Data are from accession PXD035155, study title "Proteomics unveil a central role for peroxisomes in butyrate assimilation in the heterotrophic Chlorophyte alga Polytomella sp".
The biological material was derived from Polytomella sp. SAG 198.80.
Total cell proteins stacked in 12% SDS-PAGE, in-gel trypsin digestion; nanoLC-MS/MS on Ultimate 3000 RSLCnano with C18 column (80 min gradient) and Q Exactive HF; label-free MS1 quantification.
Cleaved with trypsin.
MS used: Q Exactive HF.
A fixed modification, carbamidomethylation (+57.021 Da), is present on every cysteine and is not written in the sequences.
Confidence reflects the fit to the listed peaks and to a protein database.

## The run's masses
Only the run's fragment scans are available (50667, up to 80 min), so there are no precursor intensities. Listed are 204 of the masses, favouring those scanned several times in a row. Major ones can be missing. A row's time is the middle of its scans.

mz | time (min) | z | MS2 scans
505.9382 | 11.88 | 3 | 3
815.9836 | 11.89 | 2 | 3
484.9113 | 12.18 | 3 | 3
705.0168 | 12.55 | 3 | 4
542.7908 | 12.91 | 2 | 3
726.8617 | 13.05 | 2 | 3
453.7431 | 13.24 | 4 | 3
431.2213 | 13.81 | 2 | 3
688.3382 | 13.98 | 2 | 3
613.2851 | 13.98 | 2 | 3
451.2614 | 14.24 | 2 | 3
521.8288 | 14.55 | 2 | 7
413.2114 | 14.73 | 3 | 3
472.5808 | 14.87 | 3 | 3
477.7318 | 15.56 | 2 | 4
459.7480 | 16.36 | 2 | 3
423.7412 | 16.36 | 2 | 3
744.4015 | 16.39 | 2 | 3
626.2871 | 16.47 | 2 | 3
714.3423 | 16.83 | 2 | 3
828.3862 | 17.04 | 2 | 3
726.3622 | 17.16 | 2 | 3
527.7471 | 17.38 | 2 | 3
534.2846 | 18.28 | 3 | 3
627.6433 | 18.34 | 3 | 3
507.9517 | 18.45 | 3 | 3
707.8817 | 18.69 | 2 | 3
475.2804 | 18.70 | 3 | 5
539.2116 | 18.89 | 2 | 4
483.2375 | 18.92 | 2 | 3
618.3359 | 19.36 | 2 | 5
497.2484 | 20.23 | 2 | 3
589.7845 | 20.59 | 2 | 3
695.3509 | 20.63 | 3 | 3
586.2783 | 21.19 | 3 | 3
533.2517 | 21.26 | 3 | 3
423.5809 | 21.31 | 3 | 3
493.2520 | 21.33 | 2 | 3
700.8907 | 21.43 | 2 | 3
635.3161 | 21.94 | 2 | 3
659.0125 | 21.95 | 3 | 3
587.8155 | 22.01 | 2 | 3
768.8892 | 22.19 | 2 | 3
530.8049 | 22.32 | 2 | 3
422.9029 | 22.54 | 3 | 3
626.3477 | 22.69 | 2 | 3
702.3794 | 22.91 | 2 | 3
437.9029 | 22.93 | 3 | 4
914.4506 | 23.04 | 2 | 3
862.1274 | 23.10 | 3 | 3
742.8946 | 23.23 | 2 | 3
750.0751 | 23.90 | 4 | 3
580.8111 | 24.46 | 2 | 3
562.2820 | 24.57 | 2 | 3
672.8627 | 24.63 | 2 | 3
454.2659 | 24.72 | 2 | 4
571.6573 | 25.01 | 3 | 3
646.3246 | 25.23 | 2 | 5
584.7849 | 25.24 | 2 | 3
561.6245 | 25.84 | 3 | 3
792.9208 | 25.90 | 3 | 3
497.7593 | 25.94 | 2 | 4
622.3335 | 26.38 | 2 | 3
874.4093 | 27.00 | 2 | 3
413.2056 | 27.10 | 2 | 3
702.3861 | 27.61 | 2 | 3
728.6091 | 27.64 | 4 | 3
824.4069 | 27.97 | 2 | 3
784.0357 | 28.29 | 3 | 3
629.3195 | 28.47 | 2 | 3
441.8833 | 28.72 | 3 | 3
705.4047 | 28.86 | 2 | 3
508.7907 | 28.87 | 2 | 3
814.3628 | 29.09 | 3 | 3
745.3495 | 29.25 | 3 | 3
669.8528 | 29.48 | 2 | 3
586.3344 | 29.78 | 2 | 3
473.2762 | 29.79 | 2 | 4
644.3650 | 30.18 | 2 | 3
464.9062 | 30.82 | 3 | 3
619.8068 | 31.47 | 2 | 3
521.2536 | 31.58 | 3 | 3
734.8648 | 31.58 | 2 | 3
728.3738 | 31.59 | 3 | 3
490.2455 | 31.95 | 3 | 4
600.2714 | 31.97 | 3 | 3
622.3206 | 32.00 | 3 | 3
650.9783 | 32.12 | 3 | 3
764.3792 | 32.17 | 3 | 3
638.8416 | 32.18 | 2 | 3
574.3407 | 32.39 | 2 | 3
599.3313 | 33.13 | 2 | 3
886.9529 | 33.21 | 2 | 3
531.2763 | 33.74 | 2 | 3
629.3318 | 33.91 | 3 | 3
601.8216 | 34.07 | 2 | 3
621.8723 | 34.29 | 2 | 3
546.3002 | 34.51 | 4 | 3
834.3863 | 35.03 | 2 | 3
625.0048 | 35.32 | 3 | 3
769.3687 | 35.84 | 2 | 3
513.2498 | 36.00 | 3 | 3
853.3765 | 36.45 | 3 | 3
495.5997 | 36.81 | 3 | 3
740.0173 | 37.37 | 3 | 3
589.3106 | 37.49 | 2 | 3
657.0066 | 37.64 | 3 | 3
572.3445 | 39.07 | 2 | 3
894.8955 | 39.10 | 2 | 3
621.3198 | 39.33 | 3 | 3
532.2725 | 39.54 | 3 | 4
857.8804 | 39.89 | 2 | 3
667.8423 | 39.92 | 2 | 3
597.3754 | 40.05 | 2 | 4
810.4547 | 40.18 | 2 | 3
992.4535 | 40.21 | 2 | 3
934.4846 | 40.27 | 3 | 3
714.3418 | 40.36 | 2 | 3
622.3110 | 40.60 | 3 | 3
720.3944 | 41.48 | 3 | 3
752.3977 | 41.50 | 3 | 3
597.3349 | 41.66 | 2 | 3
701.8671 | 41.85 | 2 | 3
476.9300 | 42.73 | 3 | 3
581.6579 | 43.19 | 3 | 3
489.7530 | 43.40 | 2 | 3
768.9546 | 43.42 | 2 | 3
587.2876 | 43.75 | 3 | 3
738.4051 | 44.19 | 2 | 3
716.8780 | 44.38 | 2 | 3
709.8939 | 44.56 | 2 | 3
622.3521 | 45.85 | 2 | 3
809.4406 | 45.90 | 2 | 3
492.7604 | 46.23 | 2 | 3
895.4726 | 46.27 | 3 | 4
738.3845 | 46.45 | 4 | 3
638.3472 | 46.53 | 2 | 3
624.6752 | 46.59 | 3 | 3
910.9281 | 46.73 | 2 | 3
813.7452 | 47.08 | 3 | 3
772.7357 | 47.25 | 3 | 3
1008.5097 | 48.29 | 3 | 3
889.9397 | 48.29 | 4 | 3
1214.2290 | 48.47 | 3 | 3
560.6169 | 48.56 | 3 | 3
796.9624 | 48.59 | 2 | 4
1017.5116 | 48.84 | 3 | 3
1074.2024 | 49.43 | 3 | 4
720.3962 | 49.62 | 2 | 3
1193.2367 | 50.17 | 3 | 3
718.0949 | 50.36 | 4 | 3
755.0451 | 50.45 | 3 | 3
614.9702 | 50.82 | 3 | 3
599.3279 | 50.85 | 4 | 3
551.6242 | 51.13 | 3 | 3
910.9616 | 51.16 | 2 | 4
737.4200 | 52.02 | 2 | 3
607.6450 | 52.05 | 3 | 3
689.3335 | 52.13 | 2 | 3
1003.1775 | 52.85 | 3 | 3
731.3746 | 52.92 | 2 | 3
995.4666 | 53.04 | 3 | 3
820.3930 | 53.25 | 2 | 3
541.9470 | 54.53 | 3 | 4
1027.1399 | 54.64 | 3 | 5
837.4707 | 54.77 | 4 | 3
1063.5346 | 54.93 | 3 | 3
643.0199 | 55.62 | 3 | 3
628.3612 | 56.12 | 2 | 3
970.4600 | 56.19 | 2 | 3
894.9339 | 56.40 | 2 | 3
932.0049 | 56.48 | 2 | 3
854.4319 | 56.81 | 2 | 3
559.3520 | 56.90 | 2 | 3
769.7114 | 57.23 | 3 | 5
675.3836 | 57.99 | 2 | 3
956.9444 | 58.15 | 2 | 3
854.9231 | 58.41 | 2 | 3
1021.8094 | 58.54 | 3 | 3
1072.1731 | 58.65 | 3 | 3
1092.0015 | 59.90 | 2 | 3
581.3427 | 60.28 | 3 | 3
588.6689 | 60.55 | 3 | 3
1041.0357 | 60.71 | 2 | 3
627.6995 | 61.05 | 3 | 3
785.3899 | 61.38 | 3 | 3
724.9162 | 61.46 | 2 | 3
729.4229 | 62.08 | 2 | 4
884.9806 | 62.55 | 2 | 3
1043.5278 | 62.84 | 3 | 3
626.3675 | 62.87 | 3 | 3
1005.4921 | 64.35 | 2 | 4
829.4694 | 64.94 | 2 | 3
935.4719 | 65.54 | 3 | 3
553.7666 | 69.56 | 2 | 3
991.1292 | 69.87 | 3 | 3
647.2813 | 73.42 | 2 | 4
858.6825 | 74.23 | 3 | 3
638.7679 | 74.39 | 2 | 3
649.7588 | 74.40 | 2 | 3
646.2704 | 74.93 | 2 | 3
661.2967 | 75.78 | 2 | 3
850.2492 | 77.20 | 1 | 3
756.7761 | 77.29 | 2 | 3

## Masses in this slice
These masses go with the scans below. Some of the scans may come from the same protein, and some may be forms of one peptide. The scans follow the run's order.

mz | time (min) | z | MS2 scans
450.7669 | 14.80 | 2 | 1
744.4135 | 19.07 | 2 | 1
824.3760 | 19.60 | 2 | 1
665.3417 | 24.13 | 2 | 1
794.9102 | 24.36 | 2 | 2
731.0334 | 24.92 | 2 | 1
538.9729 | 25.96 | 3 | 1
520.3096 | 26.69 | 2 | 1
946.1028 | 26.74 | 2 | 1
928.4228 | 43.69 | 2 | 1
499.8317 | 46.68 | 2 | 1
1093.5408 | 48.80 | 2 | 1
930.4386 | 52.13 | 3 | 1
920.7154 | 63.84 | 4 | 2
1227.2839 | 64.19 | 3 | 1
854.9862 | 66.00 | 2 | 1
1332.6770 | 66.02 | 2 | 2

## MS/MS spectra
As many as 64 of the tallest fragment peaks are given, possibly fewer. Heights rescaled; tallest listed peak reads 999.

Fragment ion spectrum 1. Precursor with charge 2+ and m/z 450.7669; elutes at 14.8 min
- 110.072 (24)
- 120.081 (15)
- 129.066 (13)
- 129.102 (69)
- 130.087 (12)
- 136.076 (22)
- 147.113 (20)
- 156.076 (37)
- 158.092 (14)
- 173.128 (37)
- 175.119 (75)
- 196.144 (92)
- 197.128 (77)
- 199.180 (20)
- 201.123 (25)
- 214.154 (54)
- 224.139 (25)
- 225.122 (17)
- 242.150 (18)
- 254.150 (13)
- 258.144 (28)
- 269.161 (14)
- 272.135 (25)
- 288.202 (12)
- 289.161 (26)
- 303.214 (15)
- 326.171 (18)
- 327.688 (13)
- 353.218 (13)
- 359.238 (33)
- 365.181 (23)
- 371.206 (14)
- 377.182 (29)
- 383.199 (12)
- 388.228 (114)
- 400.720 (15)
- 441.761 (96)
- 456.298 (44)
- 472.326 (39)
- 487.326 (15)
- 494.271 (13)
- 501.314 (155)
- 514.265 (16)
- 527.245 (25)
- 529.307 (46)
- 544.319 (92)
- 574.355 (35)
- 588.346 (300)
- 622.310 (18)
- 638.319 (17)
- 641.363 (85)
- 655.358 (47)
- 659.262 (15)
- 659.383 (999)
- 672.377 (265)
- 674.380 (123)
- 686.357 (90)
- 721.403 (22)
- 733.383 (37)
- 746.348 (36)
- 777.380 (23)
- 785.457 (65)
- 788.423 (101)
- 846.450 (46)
Ion assignments: 129.10 y(1)-18, 130.09 y(1)-17, 147.11 y(1), 214.15 a(2), 224.14 b(2)-18, 225.12 b(2)-17, 242.15 b(2), 272.14 DR internal, 441.76 precursor-18^2, 588.35 y(5), 655.36 b(6), 659.38 y(6)
Best match: QLADRAVK, probability 60%; alternatively anything else, probability 40%
Protein: Kinesin motor domain-containing protein (PPAR00522_LOCUS7041, A0A7S0USE1, Polytomella parva), if the peptide is right

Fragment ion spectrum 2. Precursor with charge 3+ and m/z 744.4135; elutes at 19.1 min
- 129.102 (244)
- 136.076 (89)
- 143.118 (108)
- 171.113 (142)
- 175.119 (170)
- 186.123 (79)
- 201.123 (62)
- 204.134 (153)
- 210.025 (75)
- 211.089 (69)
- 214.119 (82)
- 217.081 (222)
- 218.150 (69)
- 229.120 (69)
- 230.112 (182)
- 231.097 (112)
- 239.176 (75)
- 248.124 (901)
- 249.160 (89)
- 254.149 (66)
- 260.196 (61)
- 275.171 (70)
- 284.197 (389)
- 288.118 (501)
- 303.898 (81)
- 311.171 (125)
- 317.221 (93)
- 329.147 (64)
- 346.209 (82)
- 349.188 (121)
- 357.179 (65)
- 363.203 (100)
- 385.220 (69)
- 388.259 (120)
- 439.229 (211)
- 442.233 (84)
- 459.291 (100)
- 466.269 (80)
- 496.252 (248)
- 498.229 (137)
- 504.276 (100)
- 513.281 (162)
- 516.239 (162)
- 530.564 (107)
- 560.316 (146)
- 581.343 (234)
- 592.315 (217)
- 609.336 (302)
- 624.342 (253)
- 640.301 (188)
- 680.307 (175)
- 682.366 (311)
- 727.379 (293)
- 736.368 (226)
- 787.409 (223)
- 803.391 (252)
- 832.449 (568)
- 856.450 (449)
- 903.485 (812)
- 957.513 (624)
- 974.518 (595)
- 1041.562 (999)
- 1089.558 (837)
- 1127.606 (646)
Ion assignments: -
Best match: no reliable match

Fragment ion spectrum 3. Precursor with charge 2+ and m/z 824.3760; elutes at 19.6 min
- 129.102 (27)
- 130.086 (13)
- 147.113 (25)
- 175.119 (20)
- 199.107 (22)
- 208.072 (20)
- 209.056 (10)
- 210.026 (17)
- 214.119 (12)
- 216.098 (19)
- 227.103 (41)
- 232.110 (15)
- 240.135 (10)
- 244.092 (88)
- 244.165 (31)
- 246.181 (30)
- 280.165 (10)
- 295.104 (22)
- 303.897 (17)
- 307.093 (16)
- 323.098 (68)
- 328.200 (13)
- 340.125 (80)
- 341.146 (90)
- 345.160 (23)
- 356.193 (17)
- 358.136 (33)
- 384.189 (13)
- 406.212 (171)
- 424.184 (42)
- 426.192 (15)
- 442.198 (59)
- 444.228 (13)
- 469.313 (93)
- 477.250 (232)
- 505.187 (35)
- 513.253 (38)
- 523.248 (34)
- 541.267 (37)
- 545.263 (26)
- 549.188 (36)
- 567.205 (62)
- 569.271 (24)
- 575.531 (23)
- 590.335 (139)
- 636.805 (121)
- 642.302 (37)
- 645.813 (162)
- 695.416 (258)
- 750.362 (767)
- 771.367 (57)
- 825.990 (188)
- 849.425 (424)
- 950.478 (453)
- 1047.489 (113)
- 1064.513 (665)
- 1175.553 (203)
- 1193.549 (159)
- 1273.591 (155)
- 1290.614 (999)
Ion assignments: 129.10 y(1)-18, 130.09 y(1)-17, 147.11 y(1), 199.11 PE-28 internal, 216.10 a(2), 227.10 PE internal, 244.09 b(2), 246.18 y(2), 340.13 b(3)-18, 341.15 NPE internal, 345.16 CLA internal, 358.14 b(3), 406.21 y(3), 444.23 VCLA internal, 477.25 y(4), 505.19 CLAC internal, 567.21 b(5)-17, 590.34 y(5), 636.81 y(11)-18^2, 645.81 y(11)^2, 750.36 y(6), 849.43 y(7), 950.48 y(8), 1047.49 y(9)-17, 1064.51 y(9), 1175.55 y(10)-18, 1193.55 y(10), 1273.59 y(11)-17, 1290.61 y(11)
Best match: ENNPENTVCLACVK, probability 99%
Protein: CRAL-TRIO domain-containing protein (PPAR00522_LOCUS8850, A0A7S0UYL0, Polytomella parva)

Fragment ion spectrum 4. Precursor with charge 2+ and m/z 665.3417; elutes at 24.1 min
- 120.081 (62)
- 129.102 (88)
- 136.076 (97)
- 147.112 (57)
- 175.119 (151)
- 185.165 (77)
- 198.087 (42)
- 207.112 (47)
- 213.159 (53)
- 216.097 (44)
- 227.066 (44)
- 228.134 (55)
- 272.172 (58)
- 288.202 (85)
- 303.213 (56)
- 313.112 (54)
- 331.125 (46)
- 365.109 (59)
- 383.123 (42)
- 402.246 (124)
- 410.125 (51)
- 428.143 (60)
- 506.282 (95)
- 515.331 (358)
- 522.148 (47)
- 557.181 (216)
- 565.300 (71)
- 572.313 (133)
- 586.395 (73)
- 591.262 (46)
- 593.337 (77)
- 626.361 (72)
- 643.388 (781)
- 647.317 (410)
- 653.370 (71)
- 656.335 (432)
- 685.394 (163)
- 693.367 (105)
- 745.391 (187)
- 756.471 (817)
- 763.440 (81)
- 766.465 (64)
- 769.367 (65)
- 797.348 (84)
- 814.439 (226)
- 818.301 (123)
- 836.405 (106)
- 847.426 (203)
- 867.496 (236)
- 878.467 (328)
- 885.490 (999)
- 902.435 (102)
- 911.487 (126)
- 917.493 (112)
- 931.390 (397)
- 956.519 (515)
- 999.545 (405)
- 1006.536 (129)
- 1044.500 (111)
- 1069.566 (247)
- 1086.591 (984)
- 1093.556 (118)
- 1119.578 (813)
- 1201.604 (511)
Ion assignments: 175.12 y(1), 216.10 a(2), 227.07 b(2)-17, 228.13 LN internal, 288.20 y(2), 313.11 b(3)-18, 331.13 b(3), 402.25 y(3), 428.14 b(4)-17, 515.33 y(4), 557.18 b(5)-17, 626.36 y(5)-17, 643.39 y(5), 656.34 precursor-18^2, 756.47 y(6), 797.35 b(7)-18, 867.50 y(7)-18, 1069.57 y(9)-17, 1086.59 y(9), 1201.60 y(10)
Best match: QDSNELQLNLR, probability 99%
Protein: Exonuclease domain-containing protein (PPAR00522_LOCUS16732, A0A7S0YR66, Polytomella parva)

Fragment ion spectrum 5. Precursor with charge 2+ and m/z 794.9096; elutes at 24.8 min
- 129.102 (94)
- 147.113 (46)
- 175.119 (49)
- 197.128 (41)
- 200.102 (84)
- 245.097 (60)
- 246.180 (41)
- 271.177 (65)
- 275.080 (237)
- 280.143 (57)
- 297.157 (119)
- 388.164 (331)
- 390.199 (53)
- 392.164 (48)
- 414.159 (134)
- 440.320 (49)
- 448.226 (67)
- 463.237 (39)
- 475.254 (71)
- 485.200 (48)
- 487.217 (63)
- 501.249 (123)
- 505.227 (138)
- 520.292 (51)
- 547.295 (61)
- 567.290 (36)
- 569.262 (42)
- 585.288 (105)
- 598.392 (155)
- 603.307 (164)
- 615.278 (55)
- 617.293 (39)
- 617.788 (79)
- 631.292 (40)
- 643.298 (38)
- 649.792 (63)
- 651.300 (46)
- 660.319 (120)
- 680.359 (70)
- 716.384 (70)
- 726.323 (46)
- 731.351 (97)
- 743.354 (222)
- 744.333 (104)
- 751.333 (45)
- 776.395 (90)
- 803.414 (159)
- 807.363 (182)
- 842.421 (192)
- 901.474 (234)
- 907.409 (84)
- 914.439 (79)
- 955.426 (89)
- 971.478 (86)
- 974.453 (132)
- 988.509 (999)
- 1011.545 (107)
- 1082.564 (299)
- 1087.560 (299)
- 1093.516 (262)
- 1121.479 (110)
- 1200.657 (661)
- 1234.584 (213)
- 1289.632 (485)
Ion assignments: 129.10 y(1)-18, 147.11 y(1), 246.18 y(2), 275.08 b(2), 388.16 b(3), 475.25 y(4), 501.25 b(4), 585.29 y(5)-18, 603.31 y(5), 716.38 y(6), 803.41 y(7), 971.48 y(9)-17, 988.51 y(9), 1087.56 y(10), 1200.66 y(11)
Best match: NCILVGQSIQNDVK via the M+1 peak, probability 99%
Protein: Exonuclease domain-containing protein (PPAR00522_LOCUS16732, A0A7S0YR66, Polytomella parva)

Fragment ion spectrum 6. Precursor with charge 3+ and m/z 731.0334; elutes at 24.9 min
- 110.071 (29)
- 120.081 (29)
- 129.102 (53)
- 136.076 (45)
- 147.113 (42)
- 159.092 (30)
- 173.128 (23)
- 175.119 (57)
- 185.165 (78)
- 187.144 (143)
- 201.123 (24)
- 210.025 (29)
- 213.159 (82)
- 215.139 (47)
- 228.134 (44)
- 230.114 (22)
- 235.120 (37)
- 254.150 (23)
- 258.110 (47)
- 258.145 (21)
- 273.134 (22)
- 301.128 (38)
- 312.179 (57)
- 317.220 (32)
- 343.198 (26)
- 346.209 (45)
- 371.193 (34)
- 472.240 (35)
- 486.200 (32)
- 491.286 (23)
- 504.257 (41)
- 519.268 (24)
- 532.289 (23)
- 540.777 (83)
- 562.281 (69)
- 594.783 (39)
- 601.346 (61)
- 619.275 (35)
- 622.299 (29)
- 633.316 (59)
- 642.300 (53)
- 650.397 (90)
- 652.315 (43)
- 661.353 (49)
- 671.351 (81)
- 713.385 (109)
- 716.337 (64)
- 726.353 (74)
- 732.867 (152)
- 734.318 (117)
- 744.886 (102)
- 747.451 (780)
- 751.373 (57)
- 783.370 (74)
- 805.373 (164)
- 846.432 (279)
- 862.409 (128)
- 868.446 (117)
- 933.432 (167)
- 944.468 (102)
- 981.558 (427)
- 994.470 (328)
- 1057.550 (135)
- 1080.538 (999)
Ion assignments: 110.07 H immonium, 129.10 y(1)-18, 147.11 y(1), 159.09 W immonium, 185.17 a(2), 213.16 b(2), 258.15 y(2)-17, 273.13 y(5)-17^2, 346.21 y(3), 519.27 PHNAV internal, 540.78 y(10)^2, 562.28 y(5), 633.32 y(12)^2, 661.35 y(6), 726.35 y(14)^2, 783.37 y(15)^2, 846.43 y(8), 933.43 y(17)^2, 1080.54 y(10)
Best match: VLLNWNADGQPHNAVTDAQK, probability 99%
Protein: Exonuclease domain-containing protein (PPAR00522_LOCUS16732, A0A7S0YR66, Polytomella parva)

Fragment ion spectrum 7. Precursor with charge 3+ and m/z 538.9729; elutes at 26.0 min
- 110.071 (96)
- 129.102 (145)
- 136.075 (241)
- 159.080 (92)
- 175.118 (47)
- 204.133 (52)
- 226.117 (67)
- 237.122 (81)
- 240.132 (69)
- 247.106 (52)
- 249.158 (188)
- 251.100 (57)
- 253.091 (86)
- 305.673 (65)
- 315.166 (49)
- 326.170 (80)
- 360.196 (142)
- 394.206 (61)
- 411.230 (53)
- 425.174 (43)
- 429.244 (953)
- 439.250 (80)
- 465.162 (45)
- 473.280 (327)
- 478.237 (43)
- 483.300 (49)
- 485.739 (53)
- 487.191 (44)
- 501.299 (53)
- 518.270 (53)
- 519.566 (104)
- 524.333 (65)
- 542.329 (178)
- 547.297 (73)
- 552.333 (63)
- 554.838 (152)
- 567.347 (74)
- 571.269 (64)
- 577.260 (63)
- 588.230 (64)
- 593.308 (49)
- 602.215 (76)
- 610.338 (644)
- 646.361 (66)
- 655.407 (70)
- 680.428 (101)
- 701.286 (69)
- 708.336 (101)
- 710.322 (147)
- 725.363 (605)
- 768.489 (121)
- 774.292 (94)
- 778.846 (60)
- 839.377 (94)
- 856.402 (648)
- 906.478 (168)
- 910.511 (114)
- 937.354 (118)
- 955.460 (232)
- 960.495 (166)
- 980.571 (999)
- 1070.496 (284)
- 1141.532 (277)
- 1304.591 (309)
Ion assignments: 129.10 y(1)-18, 136.08 Y immonium, 204.13 y(2), 249.16 a(2), 315.17 y(3)-17, 326.17 PDL internal, 360.20 b(3)-18, 411.23 y(4)-18, 429.24 y(4), 439.25 PDLL internal, 542.33 y(5), 552.33 PDLLL internal, 554.84 y(10)^2, 655.41 y(6), 768.49 y(7), 960.50 b(8), 980.57 y(9)
Best match: LYTEKPDLLLPQGK, probability 99%
Protein: CRAL-TRIO domain-containing protein (PPAR00522_LOCUS8850, A0A7S0UYL0, Polytomella parva)

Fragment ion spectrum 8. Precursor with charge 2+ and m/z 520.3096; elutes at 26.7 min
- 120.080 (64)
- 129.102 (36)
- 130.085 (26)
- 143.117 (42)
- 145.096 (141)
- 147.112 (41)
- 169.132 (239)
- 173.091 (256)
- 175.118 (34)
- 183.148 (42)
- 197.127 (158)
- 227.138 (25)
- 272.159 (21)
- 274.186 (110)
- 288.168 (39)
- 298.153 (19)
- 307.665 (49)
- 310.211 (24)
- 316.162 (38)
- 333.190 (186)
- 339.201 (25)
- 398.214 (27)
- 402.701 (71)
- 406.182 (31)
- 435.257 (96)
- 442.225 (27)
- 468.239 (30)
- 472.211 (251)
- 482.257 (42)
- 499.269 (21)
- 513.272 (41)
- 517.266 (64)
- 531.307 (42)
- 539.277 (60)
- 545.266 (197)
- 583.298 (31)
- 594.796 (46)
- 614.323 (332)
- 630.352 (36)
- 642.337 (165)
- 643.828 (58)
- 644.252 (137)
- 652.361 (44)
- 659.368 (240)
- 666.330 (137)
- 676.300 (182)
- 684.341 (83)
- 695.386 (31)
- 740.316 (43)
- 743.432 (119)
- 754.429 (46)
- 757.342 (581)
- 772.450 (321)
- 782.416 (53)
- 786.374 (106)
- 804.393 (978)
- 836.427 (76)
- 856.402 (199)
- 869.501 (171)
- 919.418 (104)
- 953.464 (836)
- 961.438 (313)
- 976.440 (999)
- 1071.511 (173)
Ion assignments: 129.10 y(1)-18, 130.09 y(1)-17, 143.12 a(2), 147.11 y(1), 435.26 y(8)^2, 531.31 y(5), 642.34 y(6)-17, 659.37 y(6), 754.43 y(7)-18, 772.45 y(7), 869.50 y(8)
Best match: GIPLQEALAK, probability 90%
Protein: Exonuclease domain-containing protein (PPAR00522_LOCUS16732, A0A7S0YR66, Polytomella parva)
Looks chimeric with: TAVPVLGDAREDWK, 3+, precursor 519.61. Ions: 173.09 b(2), 272.16 b(3), 333.19 y(2), 804.39 y(6), 919.42 y(7), 976.44 y(8)

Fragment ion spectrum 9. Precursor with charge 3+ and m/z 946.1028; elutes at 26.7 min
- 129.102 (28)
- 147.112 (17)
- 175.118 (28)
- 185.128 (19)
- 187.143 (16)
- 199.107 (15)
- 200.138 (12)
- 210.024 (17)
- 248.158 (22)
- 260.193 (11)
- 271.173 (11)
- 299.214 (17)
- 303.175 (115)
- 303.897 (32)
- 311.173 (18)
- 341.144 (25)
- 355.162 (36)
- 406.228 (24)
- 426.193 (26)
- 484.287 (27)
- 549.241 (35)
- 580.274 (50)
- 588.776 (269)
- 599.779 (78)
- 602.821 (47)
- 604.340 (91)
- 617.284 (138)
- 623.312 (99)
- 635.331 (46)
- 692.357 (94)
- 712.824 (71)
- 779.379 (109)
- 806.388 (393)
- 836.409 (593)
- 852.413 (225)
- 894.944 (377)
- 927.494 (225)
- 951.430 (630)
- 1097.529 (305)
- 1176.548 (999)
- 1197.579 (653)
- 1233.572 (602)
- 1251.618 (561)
Ion assignments: 129.10 y(1)-18, 147.11 y(1), 200.14 b(2), 248.16 y(2), 311.17 b(3)-18, 341.14 PGAD internal, 406.23 y(4), 588.78 y(14)^2, 617.28 y(15)^2, 623.31 b(5), 635.33 y(7), 692.36 y(8), 779.38 y(9), 836.41 y(10), 951.43 y(11), 1176.55 y(14), 1233.57 y(15)
Best match: AKEFFPSFGSSSSAATGPGADGSGASASATK via the M+1 peak, probability 90%
Protein: PH domain-containing protein (PPAR00522_LOCUS9762, A0A7S0UZ79, Polytomella parva)

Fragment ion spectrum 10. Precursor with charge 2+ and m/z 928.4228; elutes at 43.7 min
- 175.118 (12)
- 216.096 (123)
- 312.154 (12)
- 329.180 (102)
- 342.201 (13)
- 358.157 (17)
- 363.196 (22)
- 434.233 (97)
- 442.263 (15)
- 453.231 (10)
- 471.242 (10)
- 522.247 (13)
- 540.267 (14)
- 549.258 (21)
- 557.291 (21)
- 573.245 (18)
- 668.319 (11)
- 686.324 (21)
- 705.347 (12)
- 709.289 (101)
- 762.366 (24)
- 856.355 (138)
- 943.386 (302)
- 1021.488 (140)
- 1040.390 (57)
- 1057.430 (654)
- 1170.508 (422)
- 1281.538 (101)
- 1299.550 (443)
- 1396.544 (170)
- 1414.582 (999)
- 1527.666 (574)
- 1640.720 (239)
Ion assignments: 175.12 y(1), 216.10 b(2), 312.15 b(3)-17, 329.18 b(3), 342.20 LLD internal, 358.16 LDE internal, 363.20 y(3), 434.23 y(4), 442.26 b(4), 471.24 LLDE internal, 540.27 b(5)-17, 549.26 y(5), 557.29 b(5), 668.32 b(6)-18, 686.32 b(6), 709.29 y(6), 856.36 y(7), 943.39 y(8), 1057.43 y(9), 1170.51 y(10), 1281.54 y(11)-18, 1299.55 y(11), 1414.58 y(12), 1527.67 y(13)
Best match: SQLLDELNSFCDASTR, probability 99%
Protein: CRAL-TRIO domain-containing protein (PPAR00522_LOCUS8850, A0A7S0UYL0, Polytomella parva)

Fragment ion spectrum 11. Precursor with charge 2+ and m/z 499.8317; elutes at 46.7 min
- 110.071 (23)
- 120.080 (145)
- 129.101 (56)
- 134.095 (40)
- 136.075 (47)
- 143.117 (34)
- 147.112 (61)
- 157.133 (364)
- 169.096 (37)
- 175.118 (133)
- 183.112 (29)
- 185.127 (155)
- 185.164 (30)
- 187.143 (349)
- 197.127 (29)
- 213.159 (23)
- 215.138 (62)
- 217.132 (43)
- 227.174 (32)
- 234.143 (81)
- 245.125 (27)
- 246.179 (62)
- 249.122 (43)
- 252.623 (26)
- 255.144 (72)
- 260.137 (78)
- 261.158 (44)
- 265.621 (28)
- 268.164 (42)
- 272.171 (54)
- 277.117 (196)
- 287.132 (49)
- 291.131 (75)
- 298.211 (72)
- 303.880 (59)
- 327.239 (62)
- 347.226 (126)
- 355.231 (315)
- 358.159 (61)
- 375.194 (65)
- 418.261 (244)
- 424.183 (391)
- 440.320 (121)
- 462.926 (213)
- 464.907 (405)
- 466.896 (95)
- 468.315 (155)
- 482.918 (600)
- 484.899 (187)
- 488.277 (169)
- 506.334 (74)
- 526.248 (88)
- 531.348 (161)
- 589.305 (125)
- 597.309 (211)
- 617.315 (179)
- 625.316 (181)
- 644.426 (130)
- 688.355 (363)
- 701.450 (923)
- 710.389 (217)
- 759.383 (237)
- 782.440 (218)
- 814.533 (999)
Ion assignments: 129.10 y(1)-18, 147.11 y(1), 157.13 a(2), 185.13 b(2), 234.14 y(2), 298.21 b(3), 327.24 a(4), 347.23 y(3), 355.23 b(4), 418.26 y(4), 440.32 a(5), 468.32 b(5), 531.35 y(5), 644.43 y(6), 701.45 y(7), 814.53 y(8)
Best match: AILGLLALSK, probability 99%
Protein: Uncharacterized protein (PPAR00522_LOCUS20360, A0A7S0VT25, Polytomella parva)
Looks chimeric with: LEDPAVLAAELAER, 3+, precursor 499.60. Ions: 175.12 y(1), 358.16 b(3), 375.19 y(3), 488.28 y(4), 526.25 b(5), 625.32 b(6), 688.36 y(6)

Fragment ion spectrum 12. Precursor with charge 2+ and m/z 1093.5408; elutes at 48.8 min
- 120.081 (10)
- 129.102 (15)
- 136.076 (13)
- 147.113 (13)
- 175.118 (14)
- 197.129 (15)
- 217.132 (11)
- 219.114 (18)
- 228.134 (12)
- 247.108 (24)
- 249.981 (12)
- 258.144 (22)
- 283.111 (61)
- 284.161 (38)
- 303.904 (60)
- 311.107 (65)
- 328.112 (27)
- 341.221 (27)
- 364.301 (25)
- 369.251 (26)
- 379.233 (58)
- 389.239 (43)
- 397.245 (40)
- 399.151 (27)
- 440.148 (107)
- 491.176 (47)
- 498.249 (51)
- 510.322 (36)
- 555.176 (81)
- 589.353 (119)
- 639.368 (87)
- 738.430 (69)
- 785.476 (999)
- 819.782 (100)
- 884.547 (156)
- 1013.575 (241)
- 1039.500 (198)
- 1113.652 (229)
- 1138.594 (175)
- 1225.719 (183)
Ion assignments: 129.10 y(1)-18, 136.08 Y immonium, 147.11 y(1), 197.13 VP internal, 247.11 b(2)-64, 258.14 y(2)-18, 283.11 a(2), 284.16 PVS internal, 311.11 b(2), 389.24 y(3), 397.25 PVSI internal, 440.15 b(3), 491.18 b(4)-64, 555.18 b(4), 589.35 y(5), 639.37 PVSIIE internal, 785.48 y(7), 884.55 y(8), 1013.58 y(9)
Best match: M(ox)YEDTESSLVEVPVSIIEK via the M+2 peak, probability 99%
Protein: PH domain-containing protein (PPAR00522_LOCUS9762, A0A7S0UZ79, Polytomella parva)

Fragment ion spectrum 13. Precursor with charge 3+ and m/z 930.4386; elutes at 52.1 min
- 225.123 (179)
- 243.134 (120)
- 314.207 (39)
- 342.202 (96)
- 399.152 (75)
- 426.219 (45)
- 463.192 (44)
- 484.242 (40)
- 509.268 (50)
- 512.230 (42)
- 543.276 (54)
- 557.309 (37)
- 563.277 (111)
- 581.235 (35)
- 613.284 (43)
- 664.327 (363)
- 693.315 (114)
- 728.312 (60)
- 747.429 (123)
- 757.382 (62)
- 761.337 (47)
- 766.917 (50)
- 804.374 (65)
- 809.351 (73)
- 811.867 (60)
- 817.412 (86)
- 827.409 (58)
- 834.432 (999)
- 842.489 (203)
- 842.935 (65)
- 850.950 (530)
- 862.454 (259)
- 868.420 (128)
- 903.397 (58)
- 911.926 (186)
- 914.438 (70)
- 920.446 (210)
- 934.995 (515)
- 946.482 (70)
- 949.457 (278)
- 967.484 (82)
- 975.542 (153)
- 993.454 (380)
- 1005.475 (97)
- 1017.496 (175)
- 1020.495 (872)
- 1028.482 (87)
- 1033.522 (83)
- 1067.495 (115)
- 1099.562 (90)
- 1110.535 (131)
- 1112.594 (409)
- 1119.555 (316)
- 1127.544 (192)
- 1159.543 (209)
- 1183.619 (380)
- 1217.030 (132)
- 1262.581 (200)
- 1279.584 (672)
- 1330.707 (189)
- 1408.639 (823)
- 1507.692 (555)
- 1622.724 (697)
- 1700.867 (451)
Ion assignments: 225.12 b(2)-18, 243.13 b(2), 314.21 a(3), 342.20 b(3), 426.22 y(3), 463.19 NSNF internal, 543.28 b(5), 563.28 y(4), 664.33 y(5), 804.37 b(7), 811.87 y(14)^2, 817.41 y(7)-17, 834.43 y(7), 868.42 y(15)^2, 911.93 y(16)^2, 949.46 y(8), 993.45 y(17)^2, 1020.50 y(9), 1119.56 y(10), 1262.58 y(11)-17, 1279.58 y(11), 1408.64 y(12), 1507.69 y(13), 1622.72 y(14)
Best match: (ac)-SLVNSNFYSIDVECVADGITHNHR, probability 99%
Protein: Exonuclease domain-containing protein (PPAR00522_LOCUS16732, A0A7S0YR66, Polytomella parva)

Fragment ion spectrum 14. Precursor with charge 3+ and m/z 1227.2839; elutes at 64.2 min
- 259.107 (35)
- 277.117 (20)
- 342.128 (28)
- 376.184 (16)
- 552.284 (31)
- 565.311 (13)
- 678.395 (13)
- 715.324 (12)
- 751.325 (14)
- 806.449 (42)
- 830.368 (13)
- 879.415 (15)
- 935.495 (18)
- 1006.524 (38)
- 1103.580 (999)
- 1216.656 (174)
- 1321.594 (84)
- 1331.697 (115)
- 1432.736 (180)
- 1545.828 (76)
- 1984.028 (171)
Ion assignments: 259.11 b(2)-18, 277.12 b(2), 342.13 PDE internal, 376.18 b(3), 565.31 y(4), 678.40 y(5), 715.32 PDEPLY internal, 751.33 PLYDFD internal, 806.45 y(6), 935.50 y(7), 1006.52 y(8), 1103.58 y(9), 1216.66 y(10), 1331.70 y(11), 1432.74 y(12), 1545.83 y(13)
Best match: (ac)-SFVPDEPLYDFDKTPVIEITDIPAEQIQYVR, probability 90%
Protein: CRAL-TRIO domain-containing protein (PPAR00522_LOCUS8850, A0A7S0UYL0, Polytomella parva)

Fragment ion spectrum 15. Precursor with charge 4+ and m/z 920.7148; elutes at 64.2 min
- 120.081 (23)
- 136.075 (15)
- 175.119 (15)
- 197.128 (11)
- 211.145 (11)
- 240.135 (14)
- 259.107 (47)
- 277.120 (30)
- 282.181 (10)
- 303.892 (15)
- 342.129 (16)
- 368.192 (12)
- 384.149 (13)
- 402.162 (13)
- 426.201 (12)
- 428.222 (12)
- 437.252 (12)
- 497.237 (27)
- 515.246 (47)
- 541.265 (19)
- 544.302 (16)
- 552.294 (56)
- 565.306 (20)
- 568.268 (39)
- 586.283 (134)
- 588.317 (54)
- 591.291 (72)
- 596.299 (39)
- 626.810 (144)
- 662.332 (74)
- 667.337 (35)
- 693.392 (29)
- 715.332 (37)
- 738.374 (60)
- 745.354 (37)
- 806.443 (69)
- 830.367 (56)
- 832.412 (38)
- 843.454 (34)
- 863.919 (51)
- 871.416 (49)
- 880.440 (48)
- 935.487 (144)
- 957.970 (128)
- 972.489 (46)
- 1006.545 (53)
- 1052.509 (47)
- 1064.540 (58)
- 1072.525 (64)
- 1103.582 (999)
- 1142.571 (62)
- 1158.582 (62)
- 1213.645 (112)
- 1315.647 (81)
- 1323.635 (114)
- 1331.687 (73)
Same neutral mass as scan 14, at another charge and at about the same time. The peaks in common include that scan's b(2), y(4), y(6), y(7), y(8), y(9) and y(11).
Ion assignments: 120.08 F immonium, 136.08 Y immonium, 175.12 y(1), 197.13 VP internal, 211.15 PL internal, 259.11 b(2)-18, 277.12 b(2), 282.18 IPA internal, 342.13 PDE internal, 437.25 y(3), 552.29 y(9)^2, 565.31 y(4), 667.34 PAEQIQ internal, 715.33 PDEPLY internal, 806.44 y(6), 935.49 y(7), 1006.55 y(8), 1103.58 y(9), 1331.69 y(11)
Best match: (ac)-SFVPDEPLYDFDKTPVIEITDIPAEQIQYVR, probability 90%
Protein: CRAL-TRIO domain-containing protein (PPAR00522_LOCUS8850, A0A7S0UYL0, Polytomella parva)

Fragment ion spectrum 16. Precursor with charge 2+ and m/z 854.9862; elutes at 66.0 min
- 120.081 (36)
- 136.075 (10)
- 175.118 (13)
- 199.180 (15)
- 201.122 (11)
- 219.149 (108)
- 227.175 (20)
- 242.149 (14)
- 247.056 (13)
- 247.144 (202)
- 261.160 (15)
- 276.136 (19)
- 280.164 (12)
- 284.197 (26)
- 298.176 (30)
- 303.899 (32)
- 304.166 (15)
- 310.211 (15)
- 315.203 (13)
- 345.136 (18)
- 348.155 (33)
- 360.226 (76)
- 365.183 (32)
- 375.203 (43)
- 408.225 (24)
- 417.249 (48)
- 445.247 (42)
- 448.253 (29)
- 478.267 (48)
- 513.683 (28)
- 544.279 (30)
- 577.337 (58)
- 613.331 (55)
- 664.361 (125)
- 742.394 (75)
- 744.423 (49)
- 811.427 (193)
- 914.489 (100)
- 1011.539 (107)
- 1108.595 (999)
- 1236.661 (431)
Ion assignments: 120.08 F immonium, 199.18 IL-28 internal, 201.12 SI internal, 219.15 a(2), 227.18 IL internal, 242.15 LGA internal, 247.14 b(2), 261.16 IF internal, 280.16 PSI-18 internal, 284.20 ILG internal, 298.18 PSI internal, 348.16 y(2)-17, 360.23 b(3), 365.18 y(2), 478.27 y(3), 577.34 y(4), 664.36 y(5), 811.43 y(6), 1011.54 y(8), 1108.60 y(9), 1236.66 y(11)
Best match: FVILGAPSIFSVLW(diox)K, probability 90%
Protein: CRAL-TRIO domain-containing protein (PPAR00522_LOCUS8850, A0A7S0UYL0, Polytomella parva)

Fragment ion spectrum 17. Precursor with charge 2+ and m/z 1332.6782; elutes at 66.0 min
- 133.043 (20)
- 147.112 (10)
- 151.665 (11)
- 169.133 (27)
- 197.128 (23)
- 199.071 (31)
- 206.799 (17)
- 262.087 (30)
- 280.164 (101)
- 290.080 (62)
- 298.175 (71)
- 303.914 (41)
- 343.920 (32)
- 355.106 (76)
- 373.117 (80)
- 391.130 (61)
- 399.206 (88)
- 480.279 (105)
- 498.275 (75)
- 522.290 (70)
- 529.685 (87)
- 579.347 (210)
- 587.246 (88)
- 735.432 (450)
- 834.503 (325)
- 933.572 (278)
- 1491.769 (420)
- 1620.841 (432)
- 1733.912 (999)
Ion assignments: -
Best match: no reliable match

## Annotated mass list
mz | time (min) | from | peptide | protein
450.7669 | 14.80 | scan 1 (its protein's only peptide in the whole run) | QLADRAVK (uncertain) | Kinesin motor domain-containing protein (A0A7S0USE1), if the peptide is right (rests on one peptide)
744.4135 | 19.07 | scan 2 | unlabelled | -
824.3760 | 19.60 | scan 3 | ENNPENTVCLACVK | CRAL-TRIO domain-containing protein (A0A7S0UYL0)
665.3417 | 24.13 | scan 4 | QDSNELQLNLR | Exonuclease domain-containing protein (A0A7S0YR66)
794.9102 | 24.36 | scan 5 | NCILVGQSIQNDVK via the M+1 peak | Exonuclease domain-containing protein (A0A7S0YR66)
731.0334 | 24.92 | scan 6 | VLLNWNADGQPHNAVTDAQK | Exonuclease domain-containing protein (A0A7S0YR66)
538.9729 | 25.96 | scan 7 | LYTEKPDLLLPQGK | CRAL-TRIO domain-containing protein (A0A7S0UYL0)
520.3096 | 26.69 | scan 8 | GIPLQEALAK | Exonuclease domain-containing protein (A0A7S0YR66)
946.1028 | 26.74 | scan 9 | AKEFFPSFGSSSSAATGPGADGSGASASATK via the M+1 peak | PH domain-containing protein (A0A7S0UZ79)
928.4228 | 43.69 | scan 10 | SQLLDELNSFCDASTR | CRAL-TRIO domain-containing protein (A0A7S0UYL0)
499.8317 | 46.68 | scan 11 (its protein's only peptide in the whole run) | AILGLLALSK | Uncharacterized protein (A0A7S0VT25) (rests on one peptide)
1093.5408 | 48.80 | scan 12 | M(ox)YEDTESSLVEVPVSIIEK via the M+2 peak | PH domain-containing protein (A0A7S0UZ79)
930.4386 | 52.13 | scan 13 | (ac)-SLVNSNFYSIDVECVADGITHNHR | Exonuclease domain-containing protein (A0A7S0YR66)
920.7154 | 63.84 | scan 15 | (ac)-SFVPDEPLYDFDKTPVIEITDIPAEQIQYVR | CRAL-TRIO domain-containing protein (A0A7S0UYL0)
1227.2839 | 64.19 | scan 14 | (ac)-SFVPDEPLYDFDKTPVIEITDIPAEQIQYVR | CRAL-TRIO domain-containing protein (A0A7S0UYL0)
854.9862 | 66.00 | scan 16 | FVILGAPSIFSVLW(diox)K | CRAL-TRIO domain-containing protein (A0A7S0UYL0)
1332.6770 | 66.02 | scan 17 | unlabelled | -

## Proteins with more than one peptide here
- Scans 3, 7, 10, 14, 15 and 16: 5 peptides of CRAL-TRIO domain-containing protein (PPAR00522_LOCUS8850, A0A7S0UYL0, Polytomella parva). These scans cover residues 2-32, 74-87, 181-195, 241-256 and 311-324 of its 325 residues.
- Scans 4, 5, 6, 8 and 13: 5 peptides of Exonuclease domain-containing protein (PPAR00522_LOCUS16732, A0A7S0YR66, Polytomella parva). These scans cover residues 2-25, 70-79, 87-100, 141-160 and 173-183 of its 220 residues.
- Scans 9 and 12: 2 peptides of PH domain-containing protein (PPAR00522_LOCUS9762, A0A7S0UZ79, Polytomella parva). These scans cover residues 1-19 and 282-312 of its 484 residues.